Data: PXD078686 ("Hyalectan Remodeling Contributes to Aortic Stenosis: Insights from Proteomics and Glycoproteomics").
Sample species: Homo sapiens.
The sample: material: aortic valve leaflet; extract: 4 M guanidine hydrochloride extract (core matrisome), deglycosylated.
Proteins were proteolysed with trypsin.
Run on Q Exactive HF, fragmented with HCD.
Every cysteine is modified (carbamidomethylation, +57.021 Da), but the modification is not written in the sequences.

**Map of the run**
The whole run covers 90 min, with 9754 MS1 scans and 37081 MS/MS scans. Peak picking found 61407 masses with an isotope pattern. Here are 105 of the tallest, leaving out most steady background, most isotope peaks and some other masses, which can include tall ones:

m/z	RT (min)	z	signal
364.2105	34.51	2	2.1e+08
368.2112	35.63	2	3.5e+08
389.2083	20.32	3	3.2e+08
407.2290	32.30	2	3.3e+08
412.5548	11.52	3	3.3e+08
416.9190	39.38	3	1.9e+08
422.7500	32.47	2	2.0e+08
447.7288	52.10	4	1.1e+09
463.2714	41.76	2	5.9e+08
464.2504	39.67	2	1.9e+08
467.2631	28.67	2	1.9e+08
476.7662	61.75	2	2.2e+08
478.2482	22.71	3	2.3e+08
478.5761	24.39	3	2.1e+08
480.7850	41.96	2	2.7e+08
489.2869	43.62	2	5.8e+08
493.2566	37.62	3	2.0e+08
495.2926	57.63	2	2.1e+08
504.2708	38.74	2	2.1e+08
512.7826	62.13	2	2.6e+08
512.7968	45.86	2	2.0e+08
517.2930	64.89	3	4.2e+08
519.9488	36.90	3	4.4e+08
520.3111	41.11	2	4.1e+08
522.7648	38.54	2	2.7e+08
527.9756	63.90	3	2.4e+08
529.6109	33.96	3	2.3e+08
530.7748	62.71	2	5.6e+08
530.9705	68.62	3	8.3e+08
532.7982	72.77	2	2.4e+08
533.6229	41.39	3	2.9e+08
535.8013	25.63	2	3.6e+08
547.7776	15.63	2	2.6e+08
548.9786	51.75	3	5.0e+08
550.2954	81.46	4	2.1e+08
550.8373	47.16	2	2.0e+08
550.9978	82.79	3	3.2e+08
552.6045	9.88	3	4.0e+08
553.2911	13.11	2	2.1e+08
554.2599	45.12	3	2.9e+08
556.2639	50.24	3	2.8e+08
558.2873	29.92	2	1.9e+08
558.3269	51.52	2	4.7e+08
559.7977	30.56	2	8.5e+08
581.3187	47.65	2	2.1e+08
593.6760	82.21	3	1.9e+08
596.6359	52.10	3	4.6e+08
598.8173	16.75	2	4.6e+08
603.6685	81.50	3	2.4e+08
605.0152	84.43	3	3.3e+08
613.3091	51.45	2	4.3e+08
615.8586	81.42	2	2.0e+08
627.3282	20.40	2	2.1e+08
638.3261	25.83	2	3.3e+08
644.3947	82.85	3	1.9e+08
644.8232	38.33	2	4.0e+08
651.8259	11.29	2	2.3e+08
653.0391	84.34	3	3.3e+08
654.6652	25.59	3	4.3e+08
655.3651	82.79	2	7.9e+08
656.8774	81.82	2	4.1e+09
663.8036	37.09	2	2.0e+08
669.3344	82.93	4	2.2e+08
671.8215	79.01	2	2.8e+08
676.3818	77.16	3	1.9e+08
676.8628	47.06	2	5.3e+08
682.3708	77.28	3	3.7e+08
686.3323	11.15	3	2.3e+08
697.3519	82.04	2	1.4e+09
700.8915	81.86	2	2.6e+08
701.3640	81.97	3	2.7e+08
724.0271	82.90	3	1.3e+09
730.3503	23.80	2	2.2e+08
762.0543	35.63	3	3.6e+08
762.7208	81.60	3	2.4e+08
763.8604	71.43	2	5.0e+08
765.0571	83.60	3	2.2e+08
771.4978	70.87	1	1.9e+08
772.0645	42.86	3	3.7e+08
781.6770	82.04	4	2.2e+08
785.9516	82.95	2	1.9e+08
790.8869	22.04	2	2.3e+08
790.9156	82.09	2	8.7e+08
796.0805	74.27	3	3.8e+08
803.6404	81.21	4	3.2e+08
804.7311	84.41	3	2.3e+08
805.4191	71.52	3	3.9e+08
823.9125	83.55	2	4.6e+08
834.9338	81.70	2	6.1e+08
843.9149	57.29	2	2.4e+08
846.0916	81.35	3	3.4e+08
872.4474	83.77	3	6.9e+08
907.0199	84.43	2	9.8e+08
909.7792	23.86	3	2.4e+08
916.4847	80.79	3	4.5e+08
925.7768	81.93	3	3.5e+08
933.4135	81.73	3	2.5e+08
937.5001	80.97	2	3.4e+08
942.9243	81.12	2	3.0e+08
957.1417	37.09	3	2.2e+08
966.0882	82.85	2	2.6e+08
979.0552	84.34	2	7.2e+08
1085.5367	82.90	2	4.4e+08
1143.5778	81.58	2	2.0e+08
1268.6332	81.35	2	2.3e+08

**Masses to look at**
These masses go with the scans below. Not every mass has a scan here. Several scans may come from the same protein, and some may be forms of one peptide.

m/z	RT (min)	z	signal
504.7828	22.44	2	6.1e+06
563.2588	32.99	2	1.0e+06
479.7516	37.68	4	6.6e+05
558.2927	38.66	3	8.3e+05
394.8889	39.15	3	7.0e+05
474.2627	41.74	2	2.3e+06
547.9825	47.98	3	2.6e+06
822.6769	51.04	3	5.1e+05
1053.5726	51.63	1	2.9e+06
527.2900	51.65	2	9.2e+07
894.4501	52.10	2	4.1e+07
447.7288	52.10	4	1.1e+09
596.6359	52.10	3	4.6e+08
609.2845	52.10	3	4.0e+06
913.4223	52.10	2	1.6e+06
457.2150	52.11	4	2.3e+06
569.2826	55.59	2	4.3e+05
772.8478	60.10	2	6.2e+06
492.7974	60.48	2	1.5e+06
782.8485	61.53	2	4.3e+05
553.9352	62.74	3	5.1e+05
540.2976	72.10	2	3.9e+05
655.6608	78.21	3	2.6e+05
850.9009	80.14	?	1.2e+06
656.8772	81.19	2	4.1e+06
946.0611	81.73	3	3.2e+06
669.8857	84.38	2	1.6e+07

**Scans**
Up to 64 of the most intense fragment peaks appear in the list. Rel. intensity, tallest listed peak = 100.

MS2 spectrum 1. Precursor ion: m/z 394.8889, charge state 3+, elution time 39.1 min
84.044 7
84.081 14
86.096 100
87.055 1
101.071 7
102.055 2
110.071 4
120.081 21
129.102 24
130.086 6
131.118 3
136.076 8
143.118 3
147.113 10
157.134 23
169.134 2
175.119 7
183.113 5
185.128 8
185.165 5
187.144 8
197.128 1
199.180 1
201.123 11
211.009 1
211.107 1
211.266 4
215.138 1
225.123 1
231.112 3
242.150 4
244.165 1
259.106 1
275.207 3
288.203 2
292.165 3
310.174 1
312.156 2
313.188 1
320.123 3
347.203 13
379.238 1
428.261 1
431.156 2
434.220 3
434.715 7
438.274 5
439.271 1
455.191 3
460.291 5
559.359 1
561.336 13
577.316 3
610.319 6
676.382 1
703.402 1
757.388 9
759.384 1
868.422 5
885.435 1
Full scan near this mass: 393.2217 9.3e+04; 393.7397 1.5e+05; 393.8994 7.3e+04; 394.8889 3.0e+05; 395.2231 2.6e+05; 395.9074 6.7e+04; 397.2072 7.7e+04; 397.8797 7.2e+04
Call: LAIQFGN(deam)YKK (prob. 0.98)
Peak assignments:
imm. L/I	86.096
y1-H2O	129.102
a2	157.134
imm. F	120.081
imm. K-NH3	84.081
y1	147.113
y6	757.388
imm. Y	136.076
b2	185.128
imm. Q-NH3	84.044
imm. Q	101.071
y7-NH3(2+)	434.715
y5	610.319
y1-NH3	130.086
y7-NH3	868.422
y3	438.274
internal IQ	242.150
y2	275.207
internal YK	292.165
internal FGN(deam)	320.123
internal AIQ	313.188

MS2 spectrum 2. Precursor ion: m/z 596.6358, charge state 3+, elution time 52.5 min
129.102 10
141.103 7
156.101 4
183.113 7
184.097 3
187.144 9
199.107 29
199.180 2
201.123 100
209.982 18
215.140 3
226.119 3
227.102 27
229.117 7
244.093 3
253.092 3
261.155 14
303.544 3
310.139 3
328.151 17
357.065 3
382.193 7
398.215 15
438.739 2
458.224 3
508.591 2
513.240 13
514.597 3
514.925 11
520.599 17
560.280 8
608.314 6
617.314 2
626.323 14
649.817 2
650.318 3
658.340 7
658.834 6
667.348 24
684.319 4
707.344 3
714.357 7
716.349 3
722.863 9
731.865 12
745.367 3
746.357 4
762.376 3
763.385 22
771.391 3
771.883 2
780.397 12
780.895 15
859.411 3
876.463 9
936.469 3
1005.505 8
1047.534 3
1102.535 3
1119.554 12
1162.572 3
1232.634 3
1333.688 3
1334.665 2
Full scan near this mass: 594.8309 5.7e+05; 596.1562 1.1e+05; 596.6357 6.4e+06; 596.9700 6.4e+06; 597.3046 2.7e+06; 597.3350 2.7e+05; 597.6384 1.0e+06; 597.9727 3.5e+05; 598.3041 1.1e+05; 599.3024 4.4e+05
Call: DLPETLNELHLDHNK (prob. 0.99)
Peak assignments:
a2	201.123
internal PE-CO	199.107
internal PE	227.102
y11(2+)	667.348
y6	763.385
y13(3+)	520.599
internal PET	328.151
y3	398.215
y13(2+) isotope	780.895
y2	261.155
y5	626.323
y4	513.240
y12(2+)	731.865
y9	1119.554
y13(2+)	780.397
y1-H2O	129.102
y7	876.463
y12-H2O(2+)	722.863
internal TL-CO	187.144
y8	1005.505
y9(2+)	560.280
b2	229.117
y6(2+)	382.193
y11-H2O(2+)	658.340
y5-H2O	608.314
y11-NH3(2+)	658.834
internal PETLNE	684.319
y6-NH3	746.357
internal TL	215.140
y9-NH3	1102.535
b10	1162.572
internal PET-H2O	310.139
y11	1333.688
y10	1232.634
internal ETLN	458.224
y13-H2O(2+)	771.391
internal NE	244.093
y6-H2O	745.367
internal DH	253.092
y7(2+)	438.739
y13-NH3(2+)	771.883

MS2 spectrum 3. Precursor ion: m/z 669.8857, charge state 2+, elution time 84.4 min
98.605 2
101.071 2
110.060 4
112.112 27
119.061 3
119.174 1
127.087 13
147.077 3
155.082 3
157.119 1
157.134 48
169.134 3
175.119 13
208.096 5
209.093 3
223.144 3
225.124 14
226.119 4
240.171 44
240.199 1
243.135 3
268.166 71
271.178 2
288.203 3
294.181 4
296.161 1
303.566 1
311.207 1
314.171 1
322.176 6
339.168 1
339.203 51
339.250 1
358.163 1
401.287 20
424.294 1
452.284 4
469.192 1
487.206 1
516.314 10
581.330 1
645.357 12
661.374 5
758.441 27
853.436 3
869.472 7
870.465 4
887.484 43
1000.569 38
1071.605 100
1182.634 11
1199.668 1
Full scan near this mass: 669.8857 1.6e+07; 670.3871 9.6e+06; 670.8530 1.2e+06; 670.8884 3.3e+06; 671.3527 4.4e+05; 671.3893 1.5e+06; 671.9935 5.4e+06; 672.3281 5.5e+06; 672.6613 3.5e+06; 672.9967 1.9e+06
Call: (+26)-IQAIELEDLLR (prob. 0.90)
Peak assignments:
y9	1071.605
b2	268.166
b3	339.203
a2	240.171
y7	887.484
y8	1000.569
y6	758.441
a1	112.112
y3	401.287
internal IE-H2O	225.124
y1	175.119
y5	645.357
y10-NH3	1182.634
y4	516.314
y7-H2O	869.472
b3-NH3	322.176
precursor-NH3(2+)	661.374
b4	452.284
y7-NH3	870.465
internal IE	243.135
y2	288.203
y2-NH3	271.178
imm. Q	101.071
internal AIE-H2O	296.161
internal AIE	314.171
internal LED	358.163
internal ELED	487.206
a4	424.294
b5	581.330
y10	1199.668
a3	311.207

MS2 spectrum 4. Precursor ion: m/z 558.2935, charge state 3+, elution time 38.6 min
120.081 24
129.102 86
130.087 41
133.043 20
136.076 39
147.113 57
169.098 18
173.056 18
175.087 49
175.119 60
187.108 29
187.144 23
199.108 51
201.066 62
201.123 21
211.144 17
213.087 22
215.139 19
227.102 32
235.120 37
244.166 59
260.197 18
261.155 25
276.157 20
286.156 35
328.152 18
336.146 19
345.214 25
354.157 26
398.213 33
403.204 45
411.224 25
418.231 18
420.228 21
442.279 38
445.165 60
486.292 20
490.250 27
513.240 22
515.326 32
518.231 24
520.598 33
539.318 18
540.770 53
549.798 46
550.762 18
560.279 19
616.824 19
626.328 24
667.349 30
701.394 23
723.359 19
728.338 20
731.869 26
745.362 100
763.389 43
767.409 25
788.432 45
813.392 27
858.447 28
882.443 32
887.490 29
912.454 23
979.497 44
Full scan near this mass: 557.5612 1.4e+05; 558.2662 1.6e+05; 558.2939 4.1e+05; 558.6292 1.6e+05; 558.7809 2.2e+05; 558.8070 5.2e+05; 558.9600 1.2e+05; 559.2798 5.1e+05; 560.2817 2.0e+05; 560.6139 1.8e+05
Compared with scan 2, this peptide measures about 115.03 Da lighter. Recurring here: scan 2's y3, y4, y5, y6, y9(2+), y11(2+), y12(2+) and y13(3+).
Call: LPETLNELHLDHNK (prob. 0.99)
Peak assignments:
y1-H2O	129.102
y1	147.113
y6	763.389
y1-NH3	130.087
y3	398.213
y13(3+)	520.598
y11(2+)	667.349
y7-H2O	858.447
y12(2+)	731.869
y2	261.155
y5	626.328
y4	513.240
y9(2+)	560.279
y10(2+)	616.824
y12-NH3(2+)	723.359
internal PET	328.152
b2	211.144

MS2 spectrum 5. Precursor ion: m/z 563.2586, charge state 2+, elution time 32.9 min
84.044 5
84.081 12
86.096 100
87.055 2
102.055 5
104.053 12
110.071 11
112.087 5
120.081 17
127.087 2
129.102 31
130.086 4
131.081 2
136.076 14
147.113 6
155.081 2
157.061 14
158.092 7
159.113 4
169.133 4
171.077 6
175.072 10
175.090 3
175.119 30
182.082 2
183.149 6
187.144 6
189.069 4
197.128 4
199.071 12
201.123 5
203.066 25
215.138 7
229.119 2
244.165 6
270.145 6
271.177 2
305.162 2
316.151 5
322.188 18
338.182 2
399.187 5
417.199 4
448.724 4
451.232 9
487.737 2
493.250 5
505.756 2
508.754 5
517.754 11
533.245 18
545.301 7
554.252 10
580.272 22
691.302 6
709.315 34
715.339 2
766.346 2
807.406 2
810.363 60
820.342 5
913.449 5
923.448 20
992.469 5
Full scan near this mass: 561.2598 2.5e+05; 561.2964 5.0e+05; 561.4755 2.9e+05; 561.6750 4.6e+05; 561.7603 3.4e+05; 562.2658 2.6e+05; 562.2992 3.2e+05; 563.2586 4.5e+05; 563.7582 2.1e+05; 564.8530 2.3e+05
Call: SDLTEEEFR (prob. 0.99)
Peak assignments:
imm. L/I	86.096
y6	810.363
y5	709.315
y1	175.119
b2	203.066
y4	580.272
y7	923.448
y2	322.188
imm. F	120.081
a2	175.072
precursor-H2O(2+)	554.252
y3	451.232
y1-NH3	158.092
internal LT	215.138
y5-H2O	691.302
internal LT-CO	187.144
imm. E-H2O	84.044
internal DL-CO	201.123
b3	316.151
b4-H2O	399.187
imm. R-NH3	112.087
imm. E	102.055
b4	417.199
internal LT-H2O	197.128
y2-NH3	305.162
internal DL	229.119

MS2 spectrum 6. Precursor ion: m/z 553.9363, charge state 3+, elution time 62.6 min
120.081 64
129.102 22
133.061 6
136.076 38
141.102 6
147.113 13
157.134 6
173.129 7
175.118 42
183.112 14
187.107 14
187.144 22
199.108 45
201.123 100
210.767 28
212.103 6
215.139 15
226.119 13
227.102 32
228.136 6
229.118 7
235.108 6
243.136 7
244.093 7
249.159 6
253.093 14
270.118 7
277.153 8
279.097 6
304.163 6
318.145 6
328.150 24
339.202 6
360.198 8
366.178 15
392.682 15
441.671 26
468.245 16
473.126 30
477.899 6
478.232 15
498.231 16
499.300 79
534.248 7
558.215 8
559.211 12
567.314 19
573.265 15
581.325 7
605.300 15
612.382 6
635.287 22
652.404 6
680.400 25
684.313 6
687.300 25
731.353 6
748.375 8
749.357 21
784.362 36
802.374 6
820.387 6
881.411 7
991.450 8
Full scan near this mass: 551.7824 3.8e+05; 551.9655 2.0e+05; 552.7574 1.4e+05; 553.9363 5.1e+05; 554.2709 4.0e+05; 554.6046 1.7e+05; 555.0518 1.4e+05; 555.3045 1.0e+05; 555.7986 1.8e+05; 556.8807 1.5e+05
Compared with scan 2, this peptide measures about 128.10 Da lighter. Shared peaks include scan 2's b2. Moved by the same mass, divided by the ion's charge: scan 2's y2 to 133.061 (y1 here), y3 to 270.118 (y2 here), y5 to 498.231 (y4 here), y6 to 635.287 (y5 here), y6(2+) to 318.145 (y5(2+) here).
Call: DLPETLNELHLDHN (prob. 0.90)
Peak assignments:
a2	201.123
y5	635.287
y4	498.231
y6-NH3(2+)	366.178
y2-NH3	253.093
y8	991.450
y6	748.375
y2	270.118
b2	229.118
y1	133.061
y6-NH3	731.353
y12(3+)	477.899
y5(2+)	318.145

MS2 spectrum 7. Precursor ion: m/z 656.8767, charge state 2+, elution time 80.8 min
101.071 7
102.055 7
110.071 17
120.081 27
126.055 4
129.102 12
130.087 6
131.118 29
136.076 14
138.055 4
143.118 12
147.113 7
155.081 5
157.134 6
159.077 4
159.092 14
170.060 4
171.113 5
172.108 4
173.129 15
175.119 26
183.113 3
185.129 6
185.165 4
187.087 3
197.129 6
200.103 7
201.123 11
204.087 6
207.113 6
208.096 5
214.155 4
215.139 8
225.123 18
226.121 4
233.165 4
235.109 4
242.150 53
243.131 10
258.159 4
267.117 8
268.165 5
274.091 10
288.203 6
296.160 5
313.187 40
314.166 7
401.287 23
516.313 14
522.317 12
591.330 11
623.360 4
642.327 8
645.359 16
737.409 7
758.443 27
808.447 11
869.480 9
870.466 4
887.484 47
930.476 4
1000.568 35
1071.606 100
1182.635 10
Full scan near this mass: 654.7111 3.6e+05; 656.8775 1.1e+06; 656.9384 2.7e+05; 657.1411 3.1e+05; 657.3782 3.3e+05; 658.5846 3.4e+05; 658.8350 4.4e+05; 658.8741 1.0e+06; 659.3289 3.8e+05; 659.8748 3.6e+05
Against scan 3, the neutral mass is about 26.02 Da lighter. Recurring here: that scan's y2, y3, y4, y5, y6, y7, y8 and y9. Moved by the same mass: scan 3's b2 to 242.150, b3 to 313.187.
Call: IQAIELEDLLR (prob. 0.99)
Peak assignments:
y9	1071.606
b2	242.150
y7	887.484
b3	313.187
y8	1000.568
y6	758.443
y1	175.119
y3	401.287
b2-NH3	225.123
y5	645.359
y4	516.313
y10-H2O(2+)	591.330
y10-NH3	1182.635
y7-H2O	869.480
imm. Q	101.071
imm. E	102.055
internal QA	200.103
internal AI-CO	157.134
y2	288.203
internal AI	185.129
b3-NH3	296.160
a2	214.155
internal QA-CO	172.108

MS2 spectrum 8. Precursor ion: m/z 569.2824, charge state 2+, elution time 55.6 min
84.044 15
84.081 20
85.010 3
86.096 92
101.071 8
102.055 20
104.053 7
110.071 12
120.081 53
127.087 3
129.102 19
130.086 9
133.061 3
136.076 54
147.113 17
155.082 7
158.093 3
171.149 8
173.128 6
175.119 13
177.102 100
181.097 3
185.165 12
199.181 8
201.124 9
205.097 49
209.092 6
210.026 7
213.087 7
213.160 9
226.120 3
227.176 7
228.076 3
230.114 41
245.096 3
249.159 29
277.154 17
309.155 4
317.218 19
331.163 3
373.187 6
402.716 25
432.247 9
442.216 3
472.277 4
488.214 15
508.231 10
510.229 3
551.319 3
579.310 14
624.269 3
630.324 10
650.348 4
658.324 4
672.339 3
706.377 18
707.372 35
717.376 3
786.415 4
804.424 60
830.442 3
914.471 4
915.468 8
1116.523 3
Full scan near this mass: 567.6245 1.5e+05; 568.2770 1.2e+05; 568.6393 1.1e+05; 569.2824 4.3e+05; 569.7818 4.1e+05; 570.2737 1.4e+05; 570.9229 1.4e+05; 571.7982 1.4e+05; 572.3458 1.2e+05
Call: GFEPGAFDGLK (prob. 0.99)
Peak assignments:
a2	177.102
imm. L/I	86.096
y8	804.424
imm. F	120.081
b2	205.097
y7	707.372
y8(2+)	402.716
imm. E	102.055
imm. K-NH3	84.081
y1-H2O	129.102
y3	317.218
y1	147.113
imm. E-H2O	84.044
b5	488.214
y5	579.310
y4	432.247
y1-NH3	130.086
internal PG	155.082
internal PGAF	373.187
y6	650.348
y8-H2O	786.415
internal PGA	226.120
internal PG-CO	127.087

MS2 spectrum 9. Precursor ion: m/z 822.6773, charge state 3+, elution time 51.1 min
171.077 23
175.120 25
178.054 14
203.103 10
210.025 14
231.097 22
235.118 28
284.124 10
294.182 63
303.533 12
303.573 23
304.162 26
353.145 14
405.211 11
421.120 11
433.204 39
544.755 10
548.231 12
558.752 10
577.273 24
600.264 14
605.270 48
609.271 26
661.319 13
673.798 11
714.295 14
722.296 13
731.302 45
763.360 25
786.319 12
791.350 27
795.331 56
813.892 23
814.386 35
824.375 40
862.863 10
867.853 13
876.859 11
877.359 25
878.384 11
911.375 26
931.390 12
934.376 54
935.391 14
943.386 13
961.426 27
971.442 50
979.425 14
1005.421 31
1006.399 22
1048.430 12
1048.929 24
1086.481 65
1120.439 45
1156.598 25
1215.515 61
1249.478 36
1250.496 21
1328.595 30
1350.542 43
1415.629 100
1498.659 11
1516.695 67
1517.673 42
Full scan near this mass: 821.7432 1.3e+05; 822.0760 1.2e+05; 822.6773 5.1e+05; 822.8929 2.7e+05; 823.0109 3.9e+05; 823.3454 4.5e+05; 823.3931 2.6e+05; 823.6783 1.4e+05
Call: (pyro)-QATSPHWSTHTEDAGYCMEFK (prob. 0.99)
Peak assignments:
y2	294.182
b15(2+)	795.331
y7	934.376
b6	605.270
b13(2+)	731.302
y9	1120.439
y11	1350.542
y10	1249.478
y8	1005.421
internal PH	235.118
b9-H2O	961.426
b7	791.350
b11(2+)	609.271
y6	877.359
y17(2+) isotope	1048.929
a6	577.273
internal TE	231.097
b4-H2O	353.145
y5	714.295
b9	979.425
b11-H2O(2+)	600.264
b13-H2O(2+)	722.296
b16-H2O(2+)	867.853
b15-H2O(2+)	786.319
y15(2+)	931.390
y17(2+)	1048.430
b16(2+)	876.859
internal CME	421.120
b8	878.384
b12(2+)	673.798
y3-H2O	405.211
b10(2+)	558.752
internal TE-CO	203.103
b3	284.124

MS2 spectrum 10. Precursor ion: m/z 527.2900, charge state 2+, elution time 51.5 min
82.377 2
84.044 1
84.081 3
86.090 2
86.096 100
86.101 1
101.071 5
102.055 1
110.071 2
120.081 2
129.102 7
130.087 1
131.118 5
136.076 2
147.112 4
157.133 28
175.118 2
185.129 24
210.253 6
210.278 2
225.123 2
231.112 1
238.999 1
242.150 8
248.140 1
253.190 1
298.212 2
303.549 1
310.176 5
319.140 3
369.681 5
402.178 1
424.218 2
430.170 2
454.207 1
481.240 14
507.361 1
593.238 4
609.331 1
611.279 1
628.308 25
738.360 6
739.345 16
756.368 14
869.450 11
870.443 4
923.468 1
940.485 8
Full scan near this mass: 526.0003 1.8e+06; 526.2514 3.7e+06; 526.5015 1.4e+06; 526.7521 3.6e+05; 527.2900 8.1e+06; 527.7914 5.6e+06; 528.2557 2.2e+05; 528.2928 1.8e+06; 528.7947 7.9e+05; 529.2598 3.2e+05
Compared with scan 1, this peptide measures about 129.08 Da lighter. The peaks in common include that scan's b2 and y1. Shifted by that mass: scan 1's y5 to 481.240 (y4 here), y6 to 628.308 (y5 here).
Call: LAIQFGNYK (prob. 0.99)
Peak assignments:
imm. L/I	86.096
a2	157.133
y5	628.308
b2	185.129
y6-NH3	739.345
y4	481.240
y6	756.368
y7	869.450
y8	940.485
internal IQ	242.150
y1-H2O	129.102
y2	310.176
imm. Q	101.071
y1	147.112
imm. K-NH3	84.081
internal FGN	319.140
imm. F	120.081
y3	424.218
imm. Y	136.076
b3	298.212
y5-NH3	611.279
y8-NH3	923.468
imm. Q-NH3	84.044
y1-NH3	130.087

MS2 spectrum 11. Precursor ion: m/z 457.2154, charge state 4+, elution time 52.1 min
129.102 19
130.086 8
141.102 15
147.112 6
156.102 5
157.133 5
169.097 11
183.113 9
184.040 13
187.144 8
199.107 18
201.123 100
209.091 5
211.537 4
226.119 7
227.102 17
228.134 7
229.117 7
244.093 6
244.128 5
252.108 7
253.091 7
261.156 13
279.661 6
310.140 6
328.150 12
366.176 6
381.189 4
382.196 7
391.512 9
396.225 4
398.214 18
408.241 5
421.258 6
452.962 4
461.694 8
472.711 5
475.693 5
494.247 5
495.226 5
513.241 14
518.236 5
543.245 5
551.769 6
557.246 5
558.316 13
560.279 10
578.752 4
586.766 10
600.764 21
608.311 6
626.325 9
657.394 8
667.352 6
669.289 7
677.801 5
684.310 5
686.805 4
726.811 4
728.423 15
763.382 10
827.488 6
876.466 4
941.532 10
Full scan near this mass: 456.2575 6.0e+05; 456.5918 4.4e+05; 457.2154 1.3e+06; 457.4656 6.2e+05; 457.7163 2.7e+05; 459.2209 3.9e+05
Against scan 2, this peptide measures about 37.95 Da heavier. The peaks in common include scan 2's y2, y3, y4, y5, y6, y6(2+), y7 and y9(2+).
Call: DLPETLNELHLDHNK, carrying a calcium ion in place of two protons (+37.947 Da) at an undetermined site (prob. 0.90)
Peak assignments:
a2	201.123
b10(2+)	600.764
y1-H2O	129.102
y3	398.214
y4	513.241
y2	261.156
y6	763.382
y9(2+)	560.279
y5	626.325
y1-NH3	130.086
internal DH	253.091
b2	229.117
internal HN	252.108
y6(2+)	382.196
internal LN	228.134
y5-H2O	608.311
y1	147.112
internal NE	244.093
internal HLD	366.176
y9-NH3(2+)	551.769
y2-NH3	244.128
y4-H2O	495.226
precursor-NH3(4+)	452.962
y7	876.466
y3-NH3	381.189

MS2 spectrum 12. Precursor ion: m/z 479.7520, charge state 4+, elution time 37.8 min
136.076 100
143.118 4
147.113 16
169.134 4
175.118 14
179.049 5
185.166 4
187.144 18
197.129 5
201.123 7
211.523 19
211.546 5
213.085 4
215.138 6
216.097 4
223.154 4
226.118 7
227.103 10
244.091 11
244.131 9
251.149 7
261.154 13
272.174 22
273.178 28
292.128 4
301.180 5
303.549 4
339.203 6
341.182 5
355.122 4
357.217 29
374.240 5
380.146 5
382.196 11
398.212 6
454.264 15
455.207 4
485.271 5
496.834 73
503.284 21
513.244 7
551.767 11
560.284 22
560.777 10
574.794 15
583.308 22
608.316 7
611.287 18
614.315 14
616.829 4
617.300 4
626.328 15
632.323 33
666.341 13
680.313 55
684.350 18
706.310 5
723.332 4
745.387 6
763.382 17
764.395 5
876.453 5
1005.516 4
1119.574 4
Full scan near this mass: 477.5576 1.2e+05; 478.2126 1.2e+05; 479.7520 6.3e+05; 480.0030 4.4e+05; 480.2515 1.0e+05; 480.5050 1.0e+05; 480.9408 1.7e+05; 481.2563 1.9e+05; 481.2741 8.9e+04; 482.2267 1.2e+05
Relative to scan 2, the neutral mass is about 128.09 Da heavier. Recurring here: scan 2's y4, y5, y6, y6(2+), y7, y8, y9 and y9(2+). Shifted by that mass: scan 2's b2 to 357.217 (b3 here).
Call: KDLPETLNELHLDHNK (prob. 0.99)
Peak assignments:
b3	357.217
b5	583.308
y9(2+)	560.284
b6	684.350
y6	763.382
y1	147.113
b4	454.264
y5	626.328
b6-H2O	666.341
y2	261.154
y9-NH3(2+)	551.767
y6(2+)	382.196
b2-NH3	227.103
b2	244.131
y5-H2O	608.316
b2-H2O	226.118
y4	513.244
y3	398.212
b3-H2O	339.203
y6-H2O	745.387
y7	876.453
y8	1005.516
y9	1119.574
y10(2+)	616.829

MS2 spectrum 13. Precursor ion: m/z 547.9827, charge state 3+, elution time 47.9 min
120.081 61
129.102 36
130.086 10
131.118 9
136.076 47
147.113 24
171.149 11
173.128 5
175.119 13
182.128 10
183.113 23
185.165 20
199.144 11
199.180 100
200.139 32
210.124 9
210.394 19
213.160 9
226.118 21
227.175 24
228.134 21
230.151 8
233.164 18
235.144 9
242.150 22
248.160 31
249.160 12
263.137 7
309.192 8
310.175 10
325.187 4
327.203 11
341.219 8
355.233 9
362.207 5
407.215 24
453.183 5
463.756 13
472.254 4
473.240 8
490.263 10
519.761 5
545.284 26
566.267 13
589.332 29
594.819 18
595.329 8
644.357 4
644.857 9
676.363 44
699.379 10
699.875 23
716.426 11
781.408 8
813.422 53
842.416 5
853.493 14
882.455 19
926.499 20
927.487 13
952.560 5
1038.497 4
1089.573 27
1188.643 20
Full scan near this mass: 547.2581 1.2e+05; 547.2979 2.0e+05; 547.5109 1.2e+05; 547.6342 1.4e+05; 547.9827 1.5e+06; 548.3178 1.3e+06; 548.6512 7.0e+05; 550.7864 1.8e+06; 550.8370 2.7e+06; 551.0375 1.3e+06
Call: LLQVVYLHSNNITK (prob. 0.99)
Peak assignments:
a2	199.180
y7	813.422
imm. Y	136.076
y6	676.363
y1-H2O	129.102
internal QV-CO	200.139
y2	248.160
y5	589.332
y9	1089.573
y9(2+)	545.284
y1	147.113
b2	227.175
y7(2+)	407.215
y12-NH3(2+)	699.875
internal LQ	242.150
internal QV	228.134
y10	1188.643
y8	926.499
y10(2+)	594.819
y8(2+)	463.756
internal VV	199.144
internal VV-CO	171.149
b6	716.426
internal QVV	327.203
y1-NH3	130.086
y12-H2O(2+)	699.379
internal QVVY	490.263
b3	355.233
internal VY-CO	235.144
y2-H2O	230.151
internal LQV	341.219
internal VY	263.137
internal VVY	362.207
internal HSNN	453.183
y11(2+)	644.357

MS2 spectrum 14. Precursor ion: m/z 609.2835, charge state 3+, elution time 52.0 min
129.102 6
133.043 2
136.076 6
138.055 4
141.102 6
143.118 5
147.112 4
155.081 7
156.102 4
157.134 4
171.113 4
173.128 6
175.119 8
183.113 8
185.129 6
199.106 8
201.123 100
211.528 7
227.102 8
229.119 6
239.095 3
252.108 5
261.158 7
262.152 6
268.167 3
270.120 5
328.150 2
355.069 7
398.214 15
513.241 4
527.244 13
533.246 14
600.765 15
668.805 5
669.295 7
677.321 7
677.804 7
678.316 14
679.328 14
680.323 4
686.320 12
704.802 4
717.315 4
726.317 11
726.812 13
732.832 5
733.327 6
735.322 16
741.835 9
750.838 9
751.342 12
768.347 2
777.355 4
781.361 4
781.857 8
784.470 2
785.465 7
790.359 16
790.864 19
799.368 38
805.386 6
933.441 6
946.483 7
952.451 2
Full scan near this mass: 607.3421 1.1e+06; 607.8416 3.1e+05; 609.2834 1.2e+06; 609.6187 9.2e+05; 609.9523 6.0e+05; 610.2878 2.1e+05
Same neutral mass as scan 11, at another charge and at about the same time. A modification may sit on another residue here, which would move the fragments between the two sites. The peaks in common include scan 11's b2, b10(2+), y1, y2, y3 and y4.
Call: DLPETLNELHLDHNK, carrying a calcium ion in place of two protons (+37.947 Da) at an undetermined site (prob. 0.90)
Peak assignments:
a2	201.123
y13(2+)	799.368
y13-NH3(2+)	790.864
y13-H2O(2+)	790.359
y3	398.214
b10(2+)	600.765
y13(3+)	533.246
y11(2+)	686.320
y12(2+) isotope	751.342
y12-H2O(2+)	741.835
y12(2+)	750.838
internal PE-CO	199.106
internal PE	227.102
y11-NH3(2+)	677.804
y2	261.158
y11-H2O(2+)	677.321
y1-H2O	129.102
b2	229.119
internal HN	252.108
y4	513.241
y1	147.112
internal PET	328.150

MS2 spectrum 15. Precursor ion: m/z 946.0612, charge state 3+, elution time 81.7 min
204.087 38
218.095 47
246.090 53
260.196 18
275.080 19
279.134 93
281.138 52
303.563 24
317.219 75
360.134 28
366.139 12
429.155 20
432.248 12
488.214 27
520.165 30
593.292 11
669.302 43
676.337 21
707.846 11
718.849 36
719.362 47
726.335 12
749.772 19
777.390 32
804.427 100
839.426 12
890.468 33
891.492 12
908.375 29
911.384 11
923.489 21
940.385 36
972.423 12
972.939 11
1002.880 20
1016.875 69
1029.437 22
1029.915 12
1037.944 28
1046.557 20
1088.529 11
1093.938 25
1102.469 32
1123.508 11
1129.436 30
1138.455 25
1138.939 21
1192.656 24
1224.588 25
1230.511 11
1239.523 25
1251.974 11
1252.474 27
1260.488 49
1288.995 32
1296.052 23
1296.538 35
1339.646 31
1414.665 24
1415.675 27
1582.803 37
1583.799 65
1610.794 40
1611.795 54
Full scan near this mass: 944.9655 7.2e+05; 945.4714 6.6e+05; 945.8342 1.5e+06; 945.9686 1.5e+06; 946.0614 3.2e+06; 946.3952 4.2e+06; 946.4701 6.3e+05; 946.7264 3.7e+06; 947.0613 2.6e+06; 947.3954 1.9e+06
Call: NMNCIEMGGNPLENSGFEPGAFDGLK + a calcium ion in place of two protons (+37.947 Da) (site open) (prob. 0.40)
Peak assignments:
y8	804.427
y3	317.219
b2	246.090
a2	218.095
precursor-NH3(3+)	940.385
y21(2+)	1102.469
b4	520.165
b3	360.134
y20(2+)	1037.944
internal PGAFD	488.214
y12	1224.588
y21-NH3(2+)	1093.938
y24(2+)	1296.052
y20-NH3(2+)	1029.437
y2	260.196
y4	432.248
y19(2+)	972.423
y23-NH3(2+)	1230.511

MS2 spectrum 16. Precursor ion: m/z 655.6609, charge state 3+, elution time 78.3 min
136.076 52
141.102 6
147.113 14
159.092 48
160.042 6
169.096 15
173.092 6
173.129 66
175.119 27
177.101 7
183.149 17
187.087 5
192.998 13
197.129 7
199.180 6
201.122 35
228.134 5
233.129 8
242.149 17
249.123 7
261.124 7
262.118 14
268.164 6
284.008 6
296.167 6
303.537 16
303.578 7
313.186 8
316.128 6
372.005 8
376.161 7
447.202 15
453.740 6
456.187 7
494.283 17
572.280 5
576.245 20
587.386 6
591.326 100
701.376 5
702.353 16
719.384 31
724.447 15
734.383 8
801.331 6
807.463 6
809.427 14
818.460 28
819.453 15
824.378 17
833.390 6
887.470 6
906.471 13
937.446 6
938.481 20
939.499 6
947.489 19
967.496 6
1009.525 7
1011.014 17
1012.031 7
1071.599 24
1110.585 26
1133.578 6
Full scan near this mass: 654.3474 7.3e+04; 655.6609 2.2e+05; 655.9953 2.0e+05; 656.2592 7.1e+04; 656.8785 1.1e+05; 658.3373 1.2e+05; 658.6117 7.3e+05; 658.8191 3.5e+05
Call: FNNPVPYWEVQPATFR (prob. 0.99)
Peak assignments:
y5	591.326
imm. Y	136.076
imm. W	159.092
y6	719.384
y7	818.460
y1	175.119
internal PYWE	576.245
y8	947.489
y6-NH3	702.353
internal PYW	447.202
b2	262.118
b3	376.161
b4-NH3	456.187
y5(2+)	296.167
y9	1133.578
b5	572.280
y6-H2O	701.376

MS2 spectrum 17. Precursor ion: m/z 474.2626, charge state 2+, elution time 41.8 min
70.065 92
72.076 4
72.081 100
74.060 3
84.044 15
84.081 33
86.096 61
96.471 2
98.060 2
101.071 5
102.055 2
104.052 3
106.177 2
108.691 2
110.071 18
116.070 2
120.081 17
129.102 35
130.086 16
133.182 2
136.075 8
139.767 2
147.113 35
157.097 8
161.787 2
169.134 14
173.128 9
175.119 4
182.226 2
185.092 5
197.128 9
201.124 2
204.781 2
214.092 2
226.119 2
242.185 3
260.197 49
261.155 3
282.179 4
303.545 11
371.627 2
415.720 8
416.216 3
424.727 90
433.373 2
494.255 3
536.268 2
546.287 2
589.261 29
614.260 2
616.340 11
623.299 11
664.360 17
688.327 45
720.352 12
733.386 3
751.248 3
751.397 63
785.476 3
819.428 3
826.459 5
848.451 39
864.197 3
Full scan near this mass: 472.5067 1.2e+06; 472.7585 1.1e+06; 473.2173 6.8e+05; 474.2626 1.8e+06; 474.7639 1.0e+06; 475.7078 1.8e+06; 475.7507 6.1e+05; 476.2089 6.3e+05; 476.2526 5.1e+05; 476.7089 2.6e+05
Call: VPSGLPDLK + a sodium ion in place of a proton (+21.982 Da) (site open) (prob. 0.90)
Peak assignments:
imm. V	72.081
imm. P	70.065
y8(2+)	424.727
y7	751.397
imm. L/I	86.096
y2	260.197
b7	688.327
y8	848.451
y1-H2O	129.102
y1	147.113
imm. K-NH3	84.081
internal PSGLPD(na)	589.261
y6	664.360
y1-NH3	130.086
a2	169.134
b2	197.128
y8-H2O(2+)	415.720
internal PS-CO	157.097
internal PS	185.092
y4	494.255
y2-H2O	242.185
y7-H2O	733.386
y8-NH3(2+)	416.216

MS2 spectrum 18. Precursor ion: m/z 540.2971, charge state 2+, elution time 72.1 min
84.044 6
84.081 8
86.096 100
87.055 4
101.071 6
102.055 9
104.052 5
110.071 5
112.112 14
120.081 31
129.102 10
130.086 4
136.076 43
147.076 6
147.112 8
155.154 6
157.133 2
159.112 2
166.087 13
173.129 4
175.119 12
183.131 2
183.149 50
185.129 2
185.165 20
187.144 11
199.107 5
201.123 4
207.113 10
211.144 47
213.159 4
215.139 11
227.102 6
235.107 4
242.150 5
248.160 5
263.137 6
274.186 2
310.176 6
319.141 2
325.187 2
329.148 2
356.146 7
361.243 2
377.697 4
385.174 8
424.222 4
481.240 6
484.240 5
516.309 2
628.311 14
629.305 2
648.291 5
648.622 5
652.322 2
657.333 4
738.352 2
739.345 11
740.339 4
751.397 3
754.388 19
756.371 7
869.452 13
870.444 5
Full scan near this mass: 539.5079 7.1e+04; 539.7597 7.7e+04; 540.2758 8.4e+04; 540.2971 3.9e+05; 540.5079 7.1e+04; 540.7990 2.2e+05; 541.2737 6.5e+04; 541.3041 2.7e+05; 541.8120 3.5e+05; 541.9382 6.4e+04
Relative to scan 10, the neutral mass is about 26.01 Da heavier. Shared peaks include that scan's y1, y2, y3, y4, y5, y6 and y7. Shifted by that mass: that scan's b2 to 211.144.
Call: (+26)-LAIQFGNYK (prob. 0.80)
Peak assignments:
imm. L/I	86.096
a2	183.149
b2	211.144
imm. Y	136.076
imm. F	120.081
y5	628.311
a1	112.112
y7	869.452
y6-NH3	739.345
y1-H2O	129.102
imm. K-NH3	84.081
y1	147.112
y6	756.371
imm. Q-NH3	84.044
y4	481.240
y2	310.176
imm. Q	101.071
internal IQ	242.150
y1-NH3	130.086
imm. N	87.055
y3	424.222
internal AI	185.129
internal AI-CO	157.133
internal FGN	319.141

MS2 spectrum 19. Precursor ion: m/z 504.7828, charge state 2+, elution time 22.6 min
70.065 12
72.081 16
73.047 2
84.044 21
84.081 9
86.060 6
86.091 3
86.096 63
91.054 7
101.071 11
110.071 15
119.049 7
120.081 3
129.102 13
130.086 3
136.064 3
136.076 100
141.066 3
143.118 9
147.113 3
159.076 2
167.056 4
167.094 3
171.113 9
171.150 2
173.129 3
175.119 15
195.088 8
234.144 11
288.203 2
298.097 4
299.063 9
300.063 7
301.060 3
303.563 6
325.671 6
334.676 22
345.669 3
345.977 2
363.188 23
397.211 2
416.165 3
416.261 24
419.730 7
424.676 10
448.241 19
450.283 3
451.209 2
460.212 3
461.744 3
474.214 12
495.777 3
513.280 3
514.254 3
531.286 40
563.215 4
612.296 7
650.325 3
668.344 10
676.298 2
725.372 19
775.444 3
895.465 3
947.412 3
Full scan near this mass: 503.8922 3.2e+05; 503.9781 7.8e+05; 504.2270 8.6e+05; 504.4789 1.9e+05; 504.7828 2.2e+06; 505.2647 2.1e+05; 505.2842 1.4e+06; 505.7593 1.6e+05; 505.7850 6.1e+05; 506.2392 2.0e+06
Call: LGLGHN(deam)QIR (prob. 0.98)
Peak assignments:
imm. L/I	86.096
y4	531.286
y3	416.261
y6(2+)	363.188
y5(2+)	334.676
imm. Q-NH3	84.044
y8(2+)	448.241
y6	725.372
imm. H	110.071
y1	175.119
imm. Q	101.071
y5	668.344
b2	171.113
a2	143.118
internal GH	195.088
y7(2+)	419.730
y8	895.465
y4-H2O	513.280
internal GH-CO	167.094
precursor-H2O(2+)	495.777
y2	288.203

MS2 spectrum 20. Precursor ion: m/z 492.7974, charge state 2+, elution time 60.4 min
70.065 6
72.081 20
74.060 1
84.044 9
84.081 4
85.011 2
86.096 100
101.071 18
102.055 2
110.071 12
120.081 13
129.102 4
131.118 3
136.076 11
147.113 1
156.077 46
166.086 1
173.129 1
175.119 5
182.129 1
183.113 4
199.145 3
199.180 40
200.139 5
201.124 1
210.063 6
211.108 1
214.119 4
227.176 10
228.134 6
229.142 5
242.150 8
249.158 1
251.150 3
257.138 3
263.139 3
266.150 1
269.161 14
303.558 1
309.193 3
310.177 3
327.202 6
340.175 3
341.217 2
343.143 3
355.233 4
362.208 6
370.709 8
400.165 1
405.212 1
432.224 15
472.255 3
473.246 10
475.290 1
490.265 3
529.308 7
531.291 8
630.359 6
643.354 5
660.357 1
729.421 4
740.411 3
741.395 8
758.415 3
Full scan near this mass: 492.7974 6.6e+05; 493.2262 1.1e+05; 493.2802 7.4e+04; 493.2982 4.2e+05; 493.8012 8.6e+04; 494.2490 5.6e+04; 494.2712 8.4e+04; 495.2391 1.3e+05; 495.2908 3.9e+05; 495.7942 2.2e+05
Against scan 13, this peptide measures about 657.35 Da lighter. Recurring here: scan 13's b2 and b3. Shifted by that mass, divided by the ion's charge: scan 13's y7 to 156.077 (y1 here), y8 to 269.161 (y2 here), y9 to 432.224 (y3 here), y10 to 531.291 (y4 here), y10(2+) to 266.150 (y4(2+) here).
Call: LLQVVYLH (prob. 0.99)
Peak assignments:
imm. L/I	86.096
y1	156.077
a2	199.180
imm. V	72.081
imm. Q	101.071
y3	432.224
y2	269.161
imm. H	110.071
imm. Y	136.076
b2	227.176
imm. Q-NH3	84.044
y4	531.291
internal LQ	242.150
y6-NH3	741.395
internal VVY	362.208
internal QV	228.134
internal QVV	327.202
y5	630.359
internal QV-CO	200.139
b3	355.233
internal QVVY	490.265
y2-H2O	251.150
internal VY	263.139
internal VV	199.145
y6	758.415
internal LQV	341.217
y4(2+)	266.150
internal VVYL	475.290

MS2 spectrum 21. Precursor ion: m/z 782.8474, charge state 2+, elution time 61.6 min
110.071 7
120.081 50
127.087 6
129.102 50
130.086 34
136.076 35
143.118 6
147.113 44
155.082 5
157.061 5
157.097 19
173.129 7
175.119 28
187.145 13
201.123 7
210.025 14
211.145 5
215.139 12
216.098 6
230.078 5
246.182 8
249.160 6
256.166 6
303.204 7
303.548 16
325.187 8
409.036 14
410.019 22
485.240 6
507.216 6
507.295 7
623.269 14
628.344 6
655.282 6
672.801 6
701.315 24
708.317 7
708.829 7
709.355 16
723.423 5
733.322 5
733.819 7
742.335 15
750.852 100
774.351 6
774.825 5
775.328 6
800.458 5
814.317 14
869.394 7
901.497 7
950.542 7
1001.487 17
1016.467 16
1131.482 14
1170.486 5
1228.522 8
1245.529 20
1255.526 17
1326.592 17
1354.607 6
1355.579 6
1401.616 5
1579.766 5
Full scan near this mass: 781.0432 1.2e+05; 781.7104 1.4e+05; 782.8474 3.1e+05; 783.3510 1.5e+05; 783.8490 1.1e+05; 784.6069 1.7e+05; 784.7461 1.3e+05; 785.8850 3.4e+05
Call: VGVNDFCPM(ox)GFGVK plus a sodium ion in place of a proton (+21.982 Da), site not determined (prob. 0.65); alternatively VGVNDFCP(ox)MGFGVK + a sodium ion in place of a proton (+21.982 Da) (site open) (prob. 0.25)
Localization is not certain.
Peak assignments for the first candidate:
precursor-CH4SO(2+)	750.852
imm. F	120.081
a2	129.102
y1	147.113
y1-NH3	130.086
y13-CH4SO(2+)	701.315
y11-CH4SO	1245.529
b2	157.097
b12-CH4SO	1255.526
b7	814.317
y2	246.182
y13(2+) isotope	733.819
y3	303.204
y5	507.295
b3	256.166
b5	507.216
y13(2+)	733.322

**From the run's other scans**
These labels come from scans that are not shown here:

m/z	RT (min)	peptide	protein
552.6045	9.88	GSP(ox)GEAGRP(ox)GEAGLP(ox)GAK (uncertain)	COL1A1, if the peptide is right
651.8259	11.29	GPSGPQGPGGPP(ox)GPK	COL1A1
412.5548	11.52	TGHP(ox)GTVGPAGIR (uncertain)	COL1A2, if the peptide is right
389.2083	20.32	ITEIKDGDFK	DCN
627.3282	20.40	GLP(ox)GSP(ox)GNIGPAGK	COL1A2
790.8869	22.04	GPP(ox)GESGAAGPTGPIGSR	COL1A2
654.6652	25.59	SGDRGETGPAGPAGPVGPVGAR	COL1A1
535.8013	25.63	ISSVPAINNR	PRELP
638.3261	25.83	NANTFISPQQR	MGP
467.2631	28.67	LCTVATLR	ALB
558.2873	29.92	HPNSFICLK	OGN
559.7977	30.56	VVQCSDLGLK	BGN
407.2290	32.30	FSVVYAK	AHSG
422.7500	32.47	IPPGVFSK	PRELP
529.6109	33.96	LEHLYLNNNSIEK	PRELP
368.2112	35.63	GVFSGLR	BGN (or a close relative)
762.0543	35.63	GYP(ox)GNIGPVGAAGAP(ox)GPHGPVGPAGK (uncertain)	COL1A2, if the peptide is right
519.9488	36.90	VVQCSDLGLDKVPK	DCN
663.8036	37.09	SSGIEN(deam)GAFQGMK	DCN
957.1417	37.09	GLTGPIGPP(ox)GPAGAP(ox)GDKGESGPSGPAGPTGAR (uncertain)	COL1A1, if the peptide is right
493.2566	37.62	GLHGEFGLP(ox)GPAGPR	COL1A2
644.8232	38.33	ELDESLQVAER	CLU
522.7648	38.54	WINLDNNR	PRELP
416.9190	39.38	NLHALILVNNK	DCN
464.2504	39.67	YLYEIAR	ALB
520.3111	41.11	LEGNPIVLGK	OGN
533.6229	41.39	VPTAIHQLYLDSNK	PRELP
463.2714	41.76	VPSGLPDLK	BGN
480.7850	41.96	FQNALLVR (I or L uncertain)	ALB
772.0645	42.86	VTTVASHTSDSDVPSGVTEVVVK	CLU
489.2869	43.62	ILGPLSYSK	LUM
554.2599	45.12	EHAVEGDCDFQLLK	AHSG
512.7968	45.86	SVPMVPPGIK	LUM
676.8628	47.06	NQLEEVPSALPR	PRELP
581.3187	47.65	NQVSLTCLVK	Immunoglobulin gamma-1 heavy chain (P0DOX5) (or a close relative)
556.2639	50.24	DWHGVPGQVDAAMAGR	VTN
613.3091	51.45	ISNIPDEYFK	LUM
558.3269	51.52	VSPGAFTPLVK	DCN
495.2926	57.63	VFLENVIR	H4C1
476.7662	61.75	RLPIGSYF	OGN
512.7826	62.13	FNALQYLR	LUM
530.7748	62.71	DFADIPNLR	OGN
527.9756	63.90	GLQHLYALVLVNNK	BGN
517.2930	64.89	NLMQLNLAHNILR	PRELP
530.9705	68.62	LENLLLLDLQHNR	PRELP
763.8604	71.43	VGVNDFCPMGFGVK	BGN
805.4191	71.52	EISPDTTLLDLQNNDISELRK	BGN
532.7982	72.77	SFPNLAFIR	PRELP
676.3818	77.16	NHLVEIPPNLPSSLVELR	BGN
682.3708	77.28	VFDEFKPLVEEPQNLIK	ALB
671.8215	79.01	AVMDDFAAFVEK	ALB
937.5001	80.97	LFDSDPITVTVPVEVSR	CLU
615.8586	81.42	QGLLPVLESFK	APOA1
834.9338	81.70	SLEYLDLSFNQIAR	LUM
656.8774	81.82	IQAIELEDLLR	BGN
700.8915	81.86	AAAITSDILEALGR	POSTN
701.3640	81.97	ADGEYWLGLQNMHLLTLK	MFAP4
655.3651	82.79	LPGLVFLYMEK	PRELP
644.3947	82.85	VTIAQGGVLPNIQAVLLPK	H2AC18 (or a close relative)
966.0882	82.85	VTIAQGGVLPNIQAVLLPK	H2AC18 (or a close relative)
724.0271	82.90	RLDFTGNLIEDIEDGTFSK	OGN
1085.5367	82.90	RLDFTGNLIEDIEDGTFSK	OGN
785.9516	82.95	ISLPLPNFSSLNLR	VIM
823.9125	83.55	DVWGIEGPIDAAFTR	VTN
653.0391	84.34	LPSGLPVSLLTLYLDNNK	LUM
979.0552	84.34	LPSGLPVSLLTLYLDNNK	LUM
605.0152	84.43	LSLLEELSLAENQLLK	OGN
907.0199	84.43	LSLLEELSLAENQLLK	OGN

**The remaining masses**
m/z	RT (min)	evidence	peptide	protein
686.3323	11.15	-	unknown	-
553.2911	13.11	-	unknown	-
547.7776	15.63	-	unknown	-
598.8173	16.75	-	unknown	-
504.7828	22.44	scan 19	LGLGHN(deam)QIR	BGN
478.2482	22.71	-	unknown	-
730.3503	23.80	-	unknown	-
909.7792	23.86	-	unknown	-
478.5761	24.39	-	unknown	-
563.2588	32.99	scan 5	SDLTEEEFR	CTSF
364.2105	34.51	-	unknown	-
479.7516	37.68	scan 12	KDLPETLNELHLDHNK	BGN
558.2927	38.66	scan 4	LPETLNELHLDHNK	BGN
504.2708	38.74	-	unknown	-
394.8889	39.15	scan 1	LAIQFGN(deam)YKK	BGN
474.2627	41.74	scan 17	VPSGLPDLK with a sodium ion in place of a proton (+21.982 Da) (unlocalised)	BGN
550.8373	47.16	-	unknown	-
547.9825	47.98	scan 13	LLQVVYLHSNNITK	BGN
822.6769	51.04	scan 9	(pyro)-QATSPHWSTHTEDAGYCMEFK	SBSPON
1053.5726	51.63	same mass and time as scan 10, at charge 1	LAIQFGNYK	BGN
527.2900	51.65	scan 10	LAIQFGNYK	BGN
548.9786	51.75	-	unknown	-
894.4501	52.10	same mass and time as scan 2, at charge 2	DLPETLNELHLDHNK	BGN
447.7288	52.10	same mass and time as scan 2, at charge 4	DLPETLNELHLDHNK	BGN
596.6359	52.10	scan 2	DLPETLNELHLDHNK	BGN
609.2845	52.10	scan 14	DLPETLNELHLDHNK with a calcium ion in place of two protons (+37.947 Da); the site is not settled	BGN
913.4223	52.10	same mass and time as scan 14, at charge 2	DLPETLNELHLDHNK with a calcium ion in place of two protons (+37.947 Da); the site is not settled	BGN
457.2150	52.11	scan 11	DLPETLNELHLDHNK and a calcium ion in place of two protons (+37.947 Da), position not fixed by the fragments	BGN
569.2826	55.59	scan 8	GFEPGAFDGLK	BGN
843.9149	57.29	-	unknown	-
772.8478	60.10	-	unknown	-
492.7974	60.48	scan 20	LLQVVYLH	BGN
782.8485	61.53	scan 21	VGVNDFCPM(ox)GFGVK + a sodium ion in place of a proton (+21.982 Da) (site open) (site uncertain)	BGN
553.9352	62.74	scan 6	DLPETLNELHLDHN	BGN
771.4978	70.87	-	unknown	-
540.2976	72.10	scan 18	(+26)-LAIQFGNYK (uncertain)	BGN, if the peptide is right
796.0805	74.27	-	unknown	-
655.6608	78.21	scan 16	FNNPVPYWEVQPATFR	BGN
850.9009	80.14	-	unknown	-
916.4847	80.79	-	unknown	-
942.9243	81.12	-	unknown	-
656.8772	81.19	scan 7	IQAIELEDLLR	BGN
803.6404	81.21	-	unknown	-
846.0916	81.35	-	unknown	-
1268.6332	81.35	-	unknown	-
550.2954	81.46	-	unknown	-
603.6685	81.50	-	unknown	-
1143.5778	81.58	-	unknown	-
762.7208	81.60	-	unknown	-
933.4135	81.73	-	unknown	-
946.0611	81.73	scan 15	NMNCIEMGGNPLENSGFEPGAFDGLK and a calcium ion in place of two protons (+37.947 Da), position not fixed by the fragments (only a guess)	BGN, if the peptide is right
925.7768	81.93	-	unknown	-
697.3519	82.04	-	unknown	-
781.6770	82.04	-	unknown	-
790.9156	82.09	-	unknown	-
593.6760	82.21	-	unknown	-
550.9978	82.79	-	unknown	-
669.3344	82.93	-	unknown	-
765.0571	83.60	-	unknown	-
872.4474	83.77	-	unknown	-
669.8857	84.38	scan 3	(+26)-IQAIELEDLLR	BGN
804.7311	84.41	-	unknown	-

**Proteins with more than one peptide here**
- Scans 1, 2, 3, 4, 6, 7, 8, 10, 11, 12, 13, 14, 16, 17, 19, 20 and 21: 14 peptides of Biglycan (BGN, P21810). These scans cover residues 199-209, 225-251, 258-266, 292-328, 338-353 and 359-368 of its 368 residues. Scans 15 and 18 may belong here too.